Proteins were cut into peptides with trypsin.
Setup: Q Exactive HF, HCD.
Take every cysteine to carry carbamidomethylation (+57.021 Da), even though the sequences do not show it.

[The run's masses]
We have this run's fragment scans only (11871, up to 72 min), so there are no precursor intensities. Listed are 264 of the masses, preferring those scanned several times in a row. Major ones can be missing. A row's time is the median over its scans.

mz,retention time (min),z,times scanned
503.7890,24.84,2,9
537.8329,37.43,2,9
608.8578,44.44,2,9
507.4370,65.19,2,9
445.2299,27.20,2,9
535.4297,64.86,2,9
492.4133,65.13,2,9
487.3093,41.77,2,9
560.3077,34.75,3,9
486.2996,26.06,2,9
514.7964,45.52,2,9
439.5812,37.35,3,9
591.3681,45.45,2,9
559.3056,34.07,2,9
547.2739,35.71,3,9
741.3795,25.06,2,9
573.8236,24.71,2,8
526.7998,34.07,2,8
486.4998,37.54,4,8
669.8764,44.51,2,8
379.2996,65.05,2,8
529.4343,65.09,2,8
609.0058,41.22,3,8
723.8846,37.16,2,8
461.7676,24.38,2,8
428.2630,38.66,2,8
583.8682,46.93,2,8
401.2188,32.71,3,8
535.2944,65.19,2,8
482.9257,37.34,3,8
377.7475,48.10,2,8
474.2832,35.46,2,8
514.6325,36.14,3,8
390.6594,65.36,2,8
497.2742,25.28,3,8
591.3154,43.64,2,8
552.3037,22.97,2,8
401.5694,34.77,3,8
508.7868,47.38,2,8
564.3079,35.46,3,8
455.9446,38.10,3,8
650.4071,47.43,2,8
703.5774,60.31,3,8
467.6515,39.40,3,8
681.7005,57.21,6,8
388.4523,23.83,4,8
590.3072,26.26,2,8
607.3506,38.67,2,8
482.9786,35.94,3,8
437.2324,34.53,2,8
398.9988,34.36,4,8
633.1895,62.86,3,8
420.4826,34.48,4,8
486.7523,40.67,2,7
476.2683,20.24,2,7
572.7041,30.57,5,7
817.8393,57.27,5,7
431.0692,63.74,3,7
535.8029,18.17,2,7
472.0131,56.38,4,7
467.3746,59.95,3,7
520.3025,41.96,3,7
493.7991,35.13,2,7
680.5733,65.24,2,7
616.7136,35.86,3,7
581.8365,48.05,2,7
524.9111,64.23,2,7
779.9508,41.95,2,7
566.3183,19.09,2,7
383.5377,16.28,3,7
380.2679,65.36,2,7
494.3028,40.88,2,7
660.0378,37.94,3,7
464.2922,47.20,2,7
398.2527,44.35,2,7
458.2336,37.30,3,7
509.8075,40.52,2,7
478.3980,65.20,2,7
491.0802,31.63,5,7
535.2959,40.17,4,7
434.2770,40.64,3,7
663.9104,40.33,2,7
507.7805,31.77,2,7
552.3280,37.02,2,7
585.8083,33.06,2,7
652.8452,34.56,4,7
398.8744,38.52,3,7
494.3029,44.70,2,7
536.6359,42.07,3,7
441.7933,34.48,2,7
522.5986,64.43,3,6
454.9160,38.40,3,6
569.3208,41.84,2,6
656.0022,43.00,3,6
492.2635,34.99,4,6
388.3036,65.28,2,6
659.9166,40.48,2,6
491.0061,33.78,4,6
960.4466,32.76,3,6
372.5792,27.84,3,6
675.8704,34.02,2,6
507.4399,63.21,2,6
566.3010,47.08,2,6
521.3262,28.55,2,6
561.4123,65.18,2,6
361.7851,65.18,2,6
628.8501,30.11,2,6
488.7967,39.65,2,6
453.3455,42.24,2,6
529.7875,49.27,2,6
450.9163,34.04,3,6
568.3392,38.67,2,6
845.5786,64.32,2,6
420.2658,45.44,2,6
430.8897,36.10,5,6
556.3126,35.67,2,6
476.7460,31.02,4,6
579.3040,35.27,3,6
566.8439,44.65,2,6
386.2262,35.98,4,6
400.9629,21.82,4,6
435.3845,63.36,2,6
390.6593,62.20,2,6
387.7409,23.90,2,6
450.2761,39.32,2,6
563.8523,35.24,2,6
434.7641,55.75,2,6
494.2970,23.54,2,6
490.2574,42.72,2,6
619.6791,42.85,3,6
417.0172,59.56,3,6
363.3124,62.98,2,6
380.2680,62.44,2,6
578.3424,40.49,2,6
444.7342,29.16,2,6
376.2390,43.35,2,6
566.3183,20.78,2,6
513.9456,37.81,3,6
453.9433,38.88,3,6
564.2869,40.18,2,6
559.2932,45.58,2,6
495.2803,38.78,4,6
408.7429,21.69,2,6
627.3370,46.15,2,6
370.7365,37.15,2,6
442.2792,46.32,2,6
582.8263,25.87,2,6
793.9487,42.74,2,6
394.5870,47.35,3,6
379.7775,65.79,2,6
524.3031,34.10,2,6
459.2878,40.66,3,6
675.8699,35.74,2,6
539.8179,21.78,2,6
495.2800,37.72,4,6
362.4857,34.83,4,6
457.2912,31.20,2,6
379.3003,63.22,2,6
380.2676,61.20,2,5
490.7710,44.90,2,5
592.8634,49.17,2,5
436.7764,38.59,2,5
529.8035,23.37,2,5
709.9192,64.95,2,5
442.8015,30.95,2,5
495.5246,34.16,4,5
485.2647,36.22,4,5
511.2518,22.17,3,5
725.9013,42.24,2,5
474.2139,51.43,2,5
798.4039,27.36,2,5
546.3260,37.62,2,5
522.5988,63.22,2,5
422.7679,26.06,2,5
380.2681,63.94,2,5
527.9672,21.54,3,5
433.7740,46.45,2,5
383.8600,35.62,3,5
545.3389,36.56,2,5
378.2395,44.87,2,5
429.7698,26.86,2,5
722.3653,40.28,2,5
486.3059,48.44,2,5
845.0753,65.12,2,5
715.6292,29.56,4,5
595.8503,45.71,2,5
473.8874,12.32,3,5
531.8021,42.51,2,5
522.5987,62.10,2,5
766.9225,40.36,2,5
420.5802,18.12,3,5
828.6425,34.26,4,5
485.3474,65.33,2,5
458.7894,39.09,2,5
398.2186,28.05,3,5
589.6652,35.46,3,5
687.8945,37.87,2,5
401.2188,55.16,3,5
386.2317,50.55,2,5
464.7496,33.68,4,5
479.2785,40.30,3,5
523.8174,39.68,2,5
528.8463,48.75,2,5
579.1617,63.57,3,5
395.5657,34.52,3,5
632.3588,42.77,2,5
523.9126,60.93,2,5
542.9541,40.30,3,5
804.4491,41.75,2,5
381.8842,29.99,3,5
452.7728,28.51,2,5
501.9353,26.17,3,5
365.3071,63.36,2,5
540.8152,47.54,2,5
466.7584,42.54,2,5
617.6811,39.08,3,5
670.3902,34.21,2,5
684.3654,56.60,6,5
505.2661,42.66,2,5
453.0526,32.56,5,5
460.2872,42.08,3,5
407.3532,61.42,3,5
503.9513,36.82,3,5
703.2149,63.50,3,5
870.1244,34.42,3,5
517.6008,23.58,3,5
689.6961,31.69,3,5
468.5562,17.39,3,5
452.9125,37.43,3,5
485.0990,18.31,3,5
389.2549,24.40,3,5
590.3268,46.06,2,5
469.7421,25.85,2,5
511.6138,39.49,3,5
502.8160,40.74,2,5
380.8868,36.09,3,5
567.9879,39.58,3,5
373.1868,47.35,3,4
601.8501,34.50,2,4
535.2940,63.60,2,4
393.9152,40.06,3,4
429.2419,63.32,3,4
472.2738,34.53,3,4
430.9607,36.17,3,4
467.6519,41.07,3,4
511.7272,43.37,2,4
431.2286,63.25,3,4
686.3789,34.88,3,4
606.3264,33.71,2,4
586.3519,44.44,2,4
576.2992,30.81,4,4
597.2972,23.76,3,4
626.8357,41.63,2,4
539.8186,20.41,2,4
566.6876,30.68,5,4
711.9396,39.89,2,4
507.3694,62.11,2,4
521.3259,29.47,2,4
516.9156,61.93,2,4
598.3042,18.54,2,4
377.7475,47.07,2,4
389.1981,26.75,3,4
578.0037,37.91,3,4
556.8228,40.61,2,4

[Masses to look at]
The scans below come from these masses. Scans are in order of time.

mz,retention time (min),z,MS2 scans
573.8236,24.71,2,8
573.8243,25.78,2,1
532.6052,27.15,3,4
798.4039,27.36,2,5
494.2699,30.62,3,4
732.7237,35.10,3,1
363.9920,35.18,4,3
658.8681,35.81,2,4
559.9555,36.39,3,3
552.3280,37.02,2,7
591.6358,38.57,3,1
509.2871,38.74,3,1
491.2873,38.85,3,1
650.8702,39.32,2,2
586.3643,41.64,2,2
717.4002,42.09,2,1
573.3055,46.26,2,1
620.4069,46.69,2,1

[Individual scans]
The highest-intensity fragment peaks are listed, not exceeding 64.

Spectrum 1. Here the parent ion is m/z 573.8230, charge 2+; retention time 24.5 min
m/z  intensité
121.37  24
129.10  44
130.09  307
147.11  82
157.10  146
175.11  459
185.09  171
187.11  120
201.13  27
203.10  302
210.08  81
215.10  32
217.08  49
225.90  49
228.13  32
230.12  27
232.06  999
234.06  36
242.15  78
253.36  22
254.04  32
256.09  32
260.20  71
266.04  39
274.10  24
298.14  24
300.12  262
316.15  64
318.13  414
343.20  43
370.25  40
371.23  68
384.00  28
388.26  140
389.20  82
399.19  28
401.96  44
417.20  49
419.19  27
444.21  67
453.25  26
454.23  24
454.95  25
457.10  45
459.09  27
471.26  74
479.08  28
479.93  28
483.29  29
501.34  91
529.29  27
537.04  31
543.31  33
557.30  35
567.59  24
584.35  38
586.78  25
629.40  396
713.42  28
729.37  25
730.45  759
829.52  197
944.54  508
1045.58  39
Rank 1: TTDVTGAIQLK
Confidence: confident
Ion assignments: {"129.10": "y1-18", "130.09": "y1-17", "147.11": "y1", "175.11": "a2", "185.09": "b2-18", "187.11": "int. DV-28", "201.13": "int. VT", "203.10": "b2", "215.10": "int. DV", "217.08": "int. TD", "230.12": "int. TGA", "242.15": "int. IQ", "260.20": "y2", "298.14": "int. TDV-18", "300.12": "b3-18", "316.15": "int. TDV", "318.13": "b3", "343.20": "int. TGAI", "371.23": "y3-17", "388.26": "y3", "389.20": "a4", "399.19": "b4-18", "417.20": "b4", "501.34": "y4", "629.40": "y6", "713.42": "y7-17", "730.45": "y7", "829.52": "y8", "944.54": "y9"}

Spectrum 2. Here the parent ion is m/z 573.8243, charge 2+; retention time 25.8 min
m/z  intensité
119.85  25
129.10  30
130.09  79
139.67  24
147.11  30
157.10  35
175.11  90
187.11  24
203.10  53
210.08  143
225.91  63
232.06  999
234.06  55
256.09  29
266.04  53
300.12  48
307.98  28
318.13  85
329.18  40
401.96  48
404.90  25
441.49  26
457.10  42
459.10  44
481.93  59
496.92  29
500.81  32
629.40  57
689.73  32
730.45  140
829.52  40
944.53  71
Same precursor as scan 1. Shared peaks include that scan's b2, b3, y1, y6, y7, y8 and y9.
Rank 1: TTDVTGAIQLK
Confidence: confident
Ion assignments: {"129.10": "y1-18", "130.09": "y1-17", "147.11": "y1", "175.11": "a2", "203.10": "b2", "300.12": "b3-18", "318.13": "b3", "329.18": "int. VTGA", "629.40": "y6", "730.45": "y7", "829.52": "y8", "944.53": "y9"}

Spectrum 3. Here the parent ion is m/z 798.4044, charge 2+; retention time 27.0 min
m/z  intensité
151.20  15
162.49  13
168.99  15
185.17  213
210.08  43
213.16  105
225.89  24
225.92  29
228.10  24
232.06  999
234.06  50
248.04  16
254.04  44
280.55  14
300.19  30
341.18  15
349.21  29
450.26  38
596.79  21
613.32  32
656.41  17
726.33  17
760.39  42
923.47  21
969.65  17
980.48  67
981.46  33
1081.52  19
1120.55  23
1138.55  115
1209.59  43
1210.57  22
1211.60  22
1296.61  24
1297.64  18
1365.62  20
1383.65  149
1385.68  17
Rank 1: LVSSAGTGYFYTTTK
Confidence: confident
Ion assignments: {"185.17": "a2", "213.16": "b2", "300.19": "b3", "349.21": "y3", "450.26": "y4", "613.32": "y5", "760.39": "y6", "980.48": "y8", "1081.52": "y9", "1138.55": "y10", "1209.59": "y11", "1296.61": "y12", "1383.65": "y13"}

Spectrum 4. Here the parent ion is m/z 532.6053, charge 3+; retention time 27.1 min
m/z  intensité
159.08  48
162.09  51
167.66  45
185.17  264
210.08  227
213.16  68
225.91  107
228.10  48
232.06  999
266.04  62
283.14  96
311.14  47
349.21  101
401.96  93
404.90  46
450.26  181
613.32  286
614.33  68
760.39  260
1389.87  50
Same neutral mass as scan 3, in a different charge state and at about the same time. The peaks in common include scan 3's b2, y3, y4, y5 and y6.
Rank 1: LVSSAGTGYFYTTTK
Confidence: fairly confident
Ion assignments: {"185.17": "a2", "213.16": "b2", "349.21": "y3", "450.26": "y4", "613.32": "y5", "760.39": "y6"}

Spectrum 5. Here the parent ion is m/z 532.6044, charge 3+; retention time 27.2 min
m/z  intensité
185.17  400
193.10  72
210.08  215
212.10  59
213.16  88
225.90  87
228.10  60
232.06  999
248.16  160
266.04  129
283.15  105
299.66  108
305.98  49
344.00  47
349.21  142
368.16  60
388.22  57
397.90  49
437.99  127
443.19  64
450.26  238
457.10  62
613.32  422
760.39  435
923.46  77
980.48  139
Same precursor as scan 4 and at about the same time. Shared peaks include scan 4's b2, y3, y4, y5 and y6.
Rank 1: LVSSAGTGYFYTTTK
Confidence: confident
Ion assignments: {"185.17": "a2", "213.16": "b2", "248.16": "y2", "349.21": "y3", "368.16": "int. GYF", "450.26": "y4", "613.32": "y5", "760.39": "y6", "923.46": "y7", "980.48": "y8"}

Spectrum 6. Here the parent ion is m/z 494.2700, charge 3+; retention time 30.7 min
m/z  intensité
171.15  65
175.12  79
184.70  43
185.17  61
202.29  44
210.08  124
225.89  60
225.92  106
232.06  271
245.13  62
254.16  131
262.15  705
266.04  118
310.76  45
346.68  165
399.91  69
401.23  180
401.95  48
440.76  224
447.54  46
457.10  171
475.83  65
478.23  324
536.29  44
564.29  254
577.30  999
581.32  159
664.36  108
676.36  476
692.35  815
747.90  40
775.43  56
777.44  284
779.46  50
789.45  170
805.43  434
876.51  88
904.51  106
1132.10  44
Rank 1: RPFYQIVVTDSR
Confidence: confident
Ion assignments: {"175.12": "y1", "245.13": "y2-17", "254.16": "b2", "262.15": "y2", "346.68": "b5^2", "401.23": "b3", "478.23": "y4", "564.29": "b4", "577.30": "y5", "664.36": "a5", "676.36": "y6", "692.35": "b5", "777.44": "a6", "789.45": "y7", "805.43": "b6", "876.51": "a7", "904.51": "b7"}

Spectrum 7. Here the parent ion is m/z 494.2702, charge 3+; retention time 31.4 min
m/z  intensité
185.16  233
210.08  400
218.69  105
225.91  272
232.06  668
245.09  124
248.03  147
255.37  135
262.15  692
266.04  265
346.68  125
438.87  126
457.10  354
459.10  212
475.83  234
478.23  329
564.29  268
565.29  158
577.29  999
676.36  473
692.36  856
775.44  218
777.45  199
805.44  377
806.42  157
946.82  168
The same precursor as scan 6. Shared peaks include scan 6's b4, b5, b5^2, b6, y2, y4, y5 and y6.
Rank 1: RPFYQIVVTDSR
Confidence: confident
Ion assignments: {"262.15": "y2", "346.68": "b5^2", "478.23": "y4", "564.29": "b4", "577.29": "y5", "676.36": "y6", "692.36": "b5", "805.44": "b6"}

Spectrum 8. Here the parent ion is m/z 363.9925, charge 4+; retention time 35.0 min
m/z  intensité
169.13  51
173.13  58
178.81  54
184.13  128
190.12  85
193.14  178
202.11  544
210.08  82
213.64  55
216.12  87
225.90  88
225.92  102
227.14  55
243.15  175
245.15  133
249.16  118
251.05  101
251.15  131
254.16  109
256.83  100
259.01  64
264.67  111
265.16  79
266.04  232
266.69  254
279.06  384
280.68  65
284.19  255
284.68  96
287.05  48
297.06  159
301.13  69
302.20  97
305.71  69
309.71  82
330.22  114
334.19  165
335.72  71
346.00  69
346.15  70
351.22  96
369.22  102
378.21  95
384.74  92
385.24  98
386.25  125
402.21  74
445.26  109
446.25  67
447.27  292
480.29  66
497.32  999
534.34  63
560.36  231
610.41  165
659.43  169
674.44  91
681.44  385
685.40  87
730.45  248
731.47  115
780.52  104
Rank 1: LPVHLIVALPRPK
Confidence: confident
Ion assignments: {"227.14": "y2-17", "249.16": "y4^2", "280.68": "b5^2", "305.71": "y5^2", "334.19": "int. PVH", "335.72": "y12^4", "447.27": "b4", "480.29": "y4-17", "497.32": "y4", "560.36": "b5", "610.41": "y5", "659.43": "int. PVHLIV", "681.44": "y6", "780.52": "y7"}

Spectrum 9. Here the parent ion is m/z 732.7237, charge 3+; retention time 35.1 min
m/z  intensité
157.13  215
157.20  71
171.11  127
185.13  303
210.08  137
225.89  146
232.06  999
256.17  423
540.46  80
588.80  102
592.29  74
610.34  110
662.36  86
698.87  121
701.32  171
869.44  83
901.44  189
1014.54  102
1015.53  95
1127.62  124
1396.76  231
Rank 1: ALAVSQETPTAILTVGTHDSGK
Confidence: fairly confident
Ion assignments: {"157.13": "a2", "171.11": "int. AV", "185.13": "b2", "256.17": "b3", "698.87": "y14^2", "701.32": "y7", "869.44": "y17-17^2", "901.44": "y9", "1127.62": "y11", "1396.76": "b14"}

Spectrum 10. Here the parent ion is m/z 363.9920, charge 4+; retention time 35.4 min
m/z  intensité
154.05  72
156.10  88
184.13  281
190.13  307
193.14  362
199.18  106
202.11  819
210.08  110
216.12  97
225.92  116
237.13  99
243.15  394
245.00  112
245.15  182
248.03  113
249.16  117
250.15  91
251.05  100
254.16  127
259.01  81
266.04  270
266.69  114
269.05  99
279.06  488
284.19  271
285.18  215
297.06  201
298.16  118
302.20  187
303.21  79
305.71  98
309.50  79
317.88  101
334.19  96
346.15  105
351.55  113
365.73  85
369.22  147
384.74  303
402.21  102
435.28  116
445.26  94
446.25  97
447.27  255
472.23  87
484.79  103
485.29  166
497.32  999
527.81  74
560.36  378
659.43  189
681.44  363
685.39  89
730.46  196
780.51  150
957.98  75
The same precursor as scan 8 and at about the same time. Recurring here: that scan's b4, b5, y4, y4^2, y5^2, y6 and y7.
Rank 1: LPVHLIVALPRPK
Confidence: confident
Ion assignments: {"249.16": "y4^2", "305.71": "y5^2", "447.27": "b4", "497.32": "y4", "560.36": "b5", "659.43": "int. PVHLIV", "681.44": "y6", "780.51": "y7"}

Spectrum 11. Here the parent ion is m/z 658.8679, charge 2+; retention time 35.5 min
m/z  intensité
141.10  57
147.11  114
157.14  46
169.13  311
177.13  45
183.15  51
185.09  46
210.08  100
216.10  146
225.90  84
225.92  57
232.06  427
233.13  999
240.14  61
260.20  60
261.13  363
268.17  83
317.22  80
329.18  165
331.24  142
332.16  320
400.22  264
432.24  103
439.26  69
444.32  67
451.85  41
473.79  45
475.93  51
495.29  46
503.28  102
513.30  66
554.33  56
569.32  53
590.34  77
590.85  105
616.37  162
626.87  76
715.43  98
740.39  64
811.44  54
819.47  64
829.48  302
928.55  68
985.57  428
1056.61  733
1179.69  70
Rank 1: M[Oxidation]IAGVNVLADAVK
Confidence: confident
Ion assignments: {"147.11": "y1", "233.13": "a2", "261.13": "b2", "268.17": "b3-64", "317.22": "y3", "332.16": "b3", "432.24": "y4", "503.28": "y5", "616.37": "y6", "626.87": "precursor-64^2", "715.43": "y7", "829.48": "y8", "928.55": "y9", "985.57": "y10", "1056.61": "y11"}

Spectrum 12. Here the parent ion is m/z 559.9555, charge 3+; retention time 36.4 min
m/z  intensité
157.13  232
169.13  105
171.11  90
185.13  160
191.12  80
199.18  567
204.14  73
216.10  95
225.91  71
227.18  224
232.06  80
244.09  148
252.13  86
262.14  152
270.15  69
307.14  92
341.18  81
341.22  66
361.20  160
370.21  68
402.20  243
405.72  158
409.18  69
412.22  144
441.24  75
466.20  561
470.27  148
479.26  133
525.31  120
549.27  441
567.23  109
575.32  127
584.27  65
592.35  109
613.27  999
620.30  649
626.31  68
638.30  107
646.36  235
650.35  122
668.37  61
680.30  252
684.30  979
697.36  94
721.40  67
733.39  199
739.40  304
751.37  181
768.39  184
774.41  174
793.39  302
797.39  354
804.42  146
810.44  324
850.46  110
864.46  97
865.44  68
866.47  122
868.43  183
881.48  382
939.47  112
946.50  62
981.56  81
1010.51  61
Rank 1: IINEPTAAALAFGM[Oxidation]DK
Confidence: confident
Ion assignments: {"157.13": "int. AL-28", "185.13": "int. AL", "199.18": "a2", "216.10": "int. NE-28", "227.18": "b2", "244.09": "int. NE", "252.13": "int. PTA-18", "262.14": "y2", "270.15": "int. PTA", "307.14": "y5^2", "341.18": "int. PTAA", "341.22": "b3", "402.20": "y4-64", "409.18": "y3", "412.22": "int. PTAAA", "466.20": "y4", "470.27": "b4", "525.31": "int. PTAAAL", "549.27": "y5-64", "613.27": "y5", "620.30": "y6-64", "650.35": "b6-18", "668.37": "b6", "684.30": "y6", "721.40": "b7-18", "733.39": "y7-64", "739.40": "b7", "797.39": "y7", "804.42": "y8-64", "810.44": "b8", "864.46": "b9-17", "868.43": "y8", "881.48": "b9", "939.47": "y9", "946.50": "y10-64", "1010.51": "y10"}

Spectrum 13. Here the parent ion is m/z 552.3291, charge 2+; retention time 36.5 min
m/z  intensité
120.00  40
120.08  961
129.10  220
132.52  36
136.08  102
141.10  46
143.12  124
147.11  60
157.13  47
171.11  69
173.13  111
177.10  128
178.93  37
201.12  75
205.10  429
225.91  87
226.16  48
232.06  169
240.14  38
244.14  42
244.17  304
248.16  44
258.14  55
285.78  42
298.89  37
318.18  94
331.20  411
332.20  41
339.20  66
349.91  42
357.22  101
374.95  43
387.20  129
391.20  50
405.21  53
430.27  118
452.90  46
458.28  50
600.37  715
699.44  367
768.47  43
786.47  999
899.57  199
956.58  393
Rank 1: FGLSVGLVSPK
Confidence: confident
Ion assignments: {"120.08": "Imm-F", "129.10": "y1-18", "143.12": "int. GL-28", "147.11": "y1", "171.11": "int. GL", "173.13": "int. LS-28", "177.10": "a2", "201.12": "int. LS", "205.10": "b2", "226.16": "y2-18", "240.14": "int. GLS-18", "244.17": "y2", "258.14": "int. GLS", "318.18": "b3", "331.20": "y3", "357.22": "int. GLSV", "387.20": "b4-18", "405.21": "b4", "430.27": "y4", "600.37": "y6", "699.44": "y7", "768.47": "y8-18", "786.47": "y8", "956.58": "y10"}

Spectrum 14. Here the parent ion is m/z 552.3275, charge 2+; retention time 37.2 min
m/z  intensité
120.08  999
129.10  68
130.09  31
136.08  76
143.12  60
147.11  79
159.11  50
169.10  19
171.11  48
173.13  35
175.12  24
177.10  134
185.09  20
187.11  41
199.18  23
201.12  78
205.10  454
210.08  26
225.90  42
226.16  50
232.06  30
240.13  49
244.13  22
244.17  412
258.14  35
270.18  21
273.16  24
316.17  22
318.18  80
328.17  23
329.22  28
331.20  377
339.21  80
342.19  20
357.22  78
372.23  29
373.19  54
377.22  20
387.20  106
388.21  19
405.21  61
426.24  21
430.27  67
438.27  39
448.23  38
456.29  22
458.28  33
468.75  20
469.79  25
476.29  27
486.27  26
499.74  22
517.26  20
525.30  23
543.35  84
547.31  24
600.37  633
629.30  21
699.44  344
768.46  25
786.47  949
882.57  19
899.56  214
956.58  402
Same precursor as scan 13. Recurring here: that scan's y1, y2, y3, y4, y6, y7, y8 and y10.
Rank 1: FGLSVGLVSPK
Confidence: confident
Ion assignments: {"120.08": "Imm-F", "129.10": "y1-18", "130.09": "y1-17", "143.12": "int. GL-28", "147.11": "y1", "159.11": "int. SV-28", "169.10": "int. SV-18", "171.11": "int. GL", "173.13": "int. LS-28", "177.10": "a2", "185.09": "int. SP", "187.11": "int. SV", "201.12": "int. LS", "205.10": "b2", "226.16": "y2-18", "240.13": "int. GLS-18", "244.17": "y2", "258.14": "int. GLS", "270.18": "int. VGL", "318.18": "b3", "331.20": "y3", "357.22": "int. GLSV", "377.22": "a4", "387.20": "b4-18", "405.21": "b4", "430.27": "y4", "469.79": "y10-18^2", "486.27": "b5-18", "543.35": "y5", "600.37": "y6", "699.44": "y7", "768.46": "y8-18", "786.47": "y8", "899.56": "y9", "956.58": "y10"}

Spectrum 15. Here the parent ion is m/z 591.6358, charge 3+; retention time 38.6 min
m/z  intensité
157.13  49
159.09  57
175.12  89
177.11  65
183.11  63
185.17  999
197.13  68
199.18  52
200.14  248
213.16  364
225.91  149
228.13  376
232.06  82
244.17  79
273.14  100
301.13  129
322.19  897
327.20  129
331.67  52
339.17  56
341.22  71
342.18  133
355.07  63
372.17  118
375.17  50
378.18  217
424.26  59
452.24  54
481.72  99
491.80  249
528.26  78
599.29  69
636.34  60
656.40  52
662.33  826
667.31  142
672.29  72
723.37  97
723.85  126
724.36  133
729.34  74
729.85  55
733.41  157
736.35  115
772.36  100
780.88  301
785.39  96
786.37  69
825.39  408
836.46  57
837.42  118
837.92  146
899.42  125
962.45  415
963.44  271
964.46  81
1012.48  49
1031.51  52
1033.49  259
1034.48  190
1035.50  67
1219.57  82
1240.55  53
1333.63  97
Rank 1: VLNINWAHYPAGDFR
Confidence: confident
Ion assignments: {"159.09": "Imm-W", "175.12": "y1", "185.17": "a2", "200.14": "int. LN-28", "213.16": "b2", "228.13": "int. LN", "273.14": "int. NW-28", "301.13": "int. NW", "322.19": "y2", "327.20": "b3", "331.67": "y6^2", "341.22": "int. LNI", "342.18": "int. NIN", "372.17": "int. NWA", "481.72": "y8^2", "528.26": "int. NINW", "662.33": "y6", "667.31": "y11^2", "723.37": "b6-17", "723.85": "y12^2", "724.36": "y12^2 M+1", "772.36": "y13-17^2", "780.88": "y13^2", "825.39": "y7", "837.42": "y14^2", "837.92": "y14^2 M+1", "962.45": "y8", "1033.49": "y9", "1219.57": "y10", "1333.63": "y11"}

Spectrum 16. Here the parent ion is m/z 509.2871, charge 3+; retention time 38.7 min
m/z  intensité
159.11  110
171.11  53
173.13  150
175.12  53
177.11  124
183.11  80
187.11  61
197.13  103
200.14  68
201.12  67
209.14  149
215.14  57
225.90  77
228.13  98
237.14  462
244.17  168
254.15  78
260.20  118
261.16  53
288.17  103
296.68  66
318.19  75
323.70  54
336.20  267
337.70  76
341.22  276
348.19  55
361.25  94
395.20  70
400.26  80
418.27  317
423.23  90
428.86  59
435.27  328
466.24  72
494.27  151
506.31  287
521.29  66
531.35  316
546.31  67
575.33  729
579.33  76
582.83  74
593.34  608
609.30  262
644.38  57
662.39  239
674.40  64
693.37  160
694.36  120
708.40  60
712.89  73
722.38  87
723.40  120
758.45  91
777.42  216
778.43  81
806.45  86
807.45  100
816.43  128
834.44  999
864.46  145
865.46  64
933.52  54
Rank 1: HVVVASVGDMLGTLK
Confidence: confident
Ion assignments: {"159.11": "int. SV-28", "171.11": "int. VA", "187.11": "int. SV", "197.13": "int. TL-18", "201.12": "y4-17^2", "209.14": "a2", "215.14": "int. TL", "237.14": "b2", "260.20": "y2", "288.17": "b6-18^2", "318.19": "b3-18", "336.20": "b3", "337.70": "b7-18^2", "361.25": "y3", "400.26": "y4-18", "418.27": "y4", "435.27": "b4", "506.31": "b5", "531.35": "y5", "575.33": "b6-18", "593.34": "b6", "644.38": "y6-18", "662.39": "y6", "674.40": "b7-18", "777.42": "y7", "816.43": "y8-18", "834.44": "y8", "864.46": "b9", "933.52": "y9"}

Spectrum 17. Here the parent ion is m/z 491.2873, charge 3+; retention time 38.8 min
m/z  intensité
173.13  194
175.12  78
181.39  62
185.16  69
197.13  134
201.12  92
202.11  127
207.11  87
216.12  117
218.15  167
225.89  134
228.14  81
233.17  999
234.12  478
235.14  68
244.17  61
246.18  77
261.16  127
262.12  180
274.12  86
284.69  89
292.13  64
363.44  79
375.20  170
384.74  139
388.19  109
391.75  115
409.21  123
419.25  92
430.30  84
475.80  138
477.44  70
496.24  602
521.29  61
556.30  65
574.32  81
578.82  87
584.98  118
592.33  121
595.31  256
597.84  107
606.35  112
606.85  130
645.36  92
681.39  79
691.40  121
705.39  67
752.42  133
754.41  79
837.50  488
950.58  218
Rank 1: FINFIGNHVALVK
Confidence: confident
Ion assignments: {"233.17": "a2", "246.18": "y2", "261.16": "b2", "375.20": "b3", "419.25": "y8^2", "430.30": "y4", "475.80": "y9^2", "597.84": "y11-17^2", "606.35": "y11^2", "606.85": "y11^2 M+1", "837.50": "y8", "950.58": "y9"}

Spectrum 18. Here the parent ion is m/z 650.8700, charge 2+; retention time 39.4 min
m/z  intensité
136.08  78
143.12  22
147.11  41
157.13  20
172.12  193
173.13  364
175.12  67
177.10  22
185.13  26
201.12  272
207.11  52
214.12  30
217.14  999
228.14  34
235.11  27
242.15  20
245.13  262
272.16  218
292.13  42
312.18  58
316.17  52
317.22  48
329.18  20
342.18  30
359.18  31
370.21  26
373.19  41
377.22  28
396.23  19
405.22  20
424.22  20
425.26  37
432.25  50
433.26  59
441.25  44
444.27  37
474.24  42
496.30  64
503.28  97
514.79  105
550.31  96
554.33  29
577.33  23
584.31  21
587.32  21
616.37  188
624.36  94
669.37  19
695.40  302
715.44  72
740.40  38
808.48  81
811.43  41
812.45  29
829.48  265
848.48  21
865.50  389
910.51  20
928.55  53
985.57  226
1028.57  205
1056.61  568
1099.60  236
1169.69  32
Relative to scan 11, the neutral mass is about 16.00 Da lighter. Shared peaks include scan 11's y4, y5, y6, y7, y8, y9, y10 and y11. Shifted by that mass: that scan's b2 to 245.13, b3 to 316.17.
Rank 1: MIAGVNVLADAVK
Confidence: confident
Ion assignments: {"147.11": "y1", "157.13": "int. IA-28", "185.13": "int. IA", "214.12": "int. VN", "217.14": "a2", "228.14": "int. AGV", "242.15": "int. IAG", "245.13": "b2", "316.17": "b3", "317.22": "y3", "342.18": "int. AGVN", "370.21": "int. GVNV", "373.19": "b4", "432.25": "y4", "503.28": "y5", "616.37": "y6", "715.44": "y7", "812.45": "y8-17", "829.48": "y8", "928.55": "y9", "985.57": "y10", "1056.61": "y11", "1169.69": "y12"}

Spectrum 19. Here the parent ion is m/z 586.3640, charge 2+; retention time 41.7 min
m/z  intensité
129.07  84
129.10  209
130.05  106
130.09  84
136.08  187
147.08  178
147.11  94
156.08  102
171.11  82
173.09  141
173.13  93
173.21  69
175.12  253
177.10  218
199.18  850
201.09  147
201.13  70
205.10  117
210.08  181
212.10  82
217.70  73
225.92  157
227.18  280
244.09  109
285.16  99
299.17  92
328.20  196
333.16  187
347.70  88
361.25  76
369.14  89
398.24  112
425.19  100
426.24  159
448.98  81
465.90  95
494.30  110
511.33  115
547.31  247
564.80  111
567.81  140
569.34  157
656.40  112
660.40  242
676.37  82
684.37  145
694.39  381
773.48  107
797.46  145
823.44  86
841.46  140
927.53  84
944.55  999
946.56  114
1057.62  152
Rank 1: LLGNLLGETLK selected as M+1
Confidence: confident
Ion assignments: {"129.10": "y1-18", "130.09": "y1-17", "147.11": "y1", "199.18": "a2", "227.18": "b2", "285.16": "int. LGN", "361.25": "y3", "398.24": "b4", "494.30": "b5-17", "511.33": "b5", "547.31": "y5", "660.40": "y6", "773.48": "y7", "927.53": "y9-17", "944.55": "y9", "1057.62": "y10"}

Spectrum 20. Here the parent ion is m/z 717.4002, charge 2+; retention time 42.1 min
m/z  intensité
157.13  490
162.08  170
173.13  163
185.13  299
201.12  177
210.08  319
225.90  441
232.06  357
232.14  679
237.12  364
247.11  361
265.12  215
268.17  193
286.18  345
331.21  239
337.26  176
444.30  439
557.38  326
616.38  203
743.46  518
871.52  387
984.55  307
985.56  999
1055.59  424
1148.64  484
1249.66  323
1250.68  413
Rank 1: AITYNQWLLVGR
Confidence: tentative
Other contenders: ALTYNQWLLVGR, tentative
Mass alone cannot separate the I and L versions.
Ion assignments for the first candidate: {"157.13": "a2", "185.13": "b2", "232.14": "y2", "237.12": "int. TY-28", "247.11": "int. TY-18", "265.12": "int. TY", "268.17": "b3-18", "286.18": "b3", "331.21": "y3", "444.30": "y4", "557.38": "y5", "743.46": "y6", "871.52": "y7", "985.56": "y8", "1148.64": "y9", "1249.66": "y10"}

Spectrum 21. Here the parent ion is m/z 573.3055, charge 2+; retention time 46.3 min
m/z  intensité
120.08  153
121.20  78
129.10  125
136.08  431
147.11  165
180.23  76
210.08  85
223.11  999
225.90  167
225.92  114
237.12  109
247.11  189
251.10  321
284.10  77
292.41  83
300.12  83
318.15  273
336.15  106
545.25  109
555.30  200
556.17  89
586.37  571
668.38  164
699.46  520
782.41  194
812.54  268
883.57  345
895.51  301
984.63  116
Rank 1: SYLNLFNFK
Confidence: confident
Ion assignments: {"120.08": "Imm-F", "129.10": "y1-18", "136.08": "Imm-Y", "147.11": "y1", "223.11": "a2", "251.10": "b2", "555.30": "y4", "668.38": "y5", "782.41": "y6", "895.51": "y7"}

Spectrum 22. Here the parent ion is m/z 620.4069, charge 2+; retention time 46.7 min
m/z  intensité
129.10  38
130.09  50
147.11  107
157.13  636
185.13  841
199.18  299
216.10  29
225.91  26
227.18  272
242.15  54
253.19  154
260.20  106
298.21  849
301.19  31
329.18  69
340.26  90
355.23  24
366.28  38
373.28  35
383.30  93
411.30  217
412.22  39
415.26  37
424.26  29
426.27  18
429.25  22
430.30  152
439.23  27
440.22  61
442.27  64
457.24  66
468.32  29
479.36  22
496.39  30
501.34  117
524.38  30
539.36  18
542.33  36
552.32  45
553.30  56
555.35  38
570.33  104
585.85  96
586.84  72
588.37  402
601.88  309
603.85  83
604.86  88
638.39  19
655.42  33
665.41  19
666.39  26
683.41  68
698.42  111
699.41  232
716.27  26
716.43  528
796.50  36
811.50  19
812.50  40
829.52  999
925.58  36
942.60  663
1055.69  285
Rank 1: ALLLLQSAGLIK
Confidence: confident
Ion assignments: {"129.10": "y1-18", "130.09": "y1-17", "147.11": "y1", "157.13": "a2", "185.13": "b2", "199.18": "int. LL-28", "216.10": "int. QS", "227.18": "int. LL", "242.15": "int. LQ", "260.20": "y2", "298.21": "b3", "329.18": "int. LQS", "340.26": "int. LLL", "355.23": "int. LLQ", "373.28": "y3", "383.30": "a4", "411.30": "b4", "415.26": "y8^2", "430.30": "y4", "442.27": "int. LLQS", "468.32": "int. LLLQ", "496.39": "a5", "501.34": "y5", "524.38": "b5", "588.37": "y6", "698.42": "y7-18", "699.41": "y7-17", "716.43": "y7", "811.50": "y8-18", "829.52": "y8", "925.58": "y9-17", "942.60": "y9", "1055.69": "y10"}

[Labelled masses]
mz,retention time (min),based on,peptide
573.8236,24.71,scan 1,TTDVTGAIQLK
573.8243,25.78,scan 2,TTDVTGAIQLK
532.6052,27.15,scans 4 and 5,LVSSAGTGYFYTTTK
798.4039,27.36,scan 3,LVSSAGTGYFYTTTK
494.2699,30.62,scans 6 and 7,RPFYQIVVTDSR
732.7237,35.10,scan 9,ALAVSQETPTAILTVGTHDSGK
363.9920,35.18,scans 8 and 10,LPVHLIVALPRPK
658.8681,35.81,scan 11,M[Oxidation]IAGVNVLADAVK
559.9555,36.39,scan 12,IINEPTAAALAFGM[Oxidation]DK
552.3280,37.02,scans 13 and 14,FGLSVGLVSPK
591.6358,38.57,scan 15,VLNINWAHYPAGDFR
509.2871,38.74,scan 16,HVVVASVGDMLGTLK
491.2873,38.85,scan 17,FINFIGNHVALVK
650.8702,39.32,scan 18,MIAGVNVLADAVK
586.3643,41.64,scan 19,LLGNLLGETLK selected as M+1
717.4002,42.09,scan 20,AITYNQWLLVGR (I or L uncertain)
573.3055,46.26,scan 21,SYLNLFNFK
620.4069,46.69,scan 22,ALLLLQSAGLIK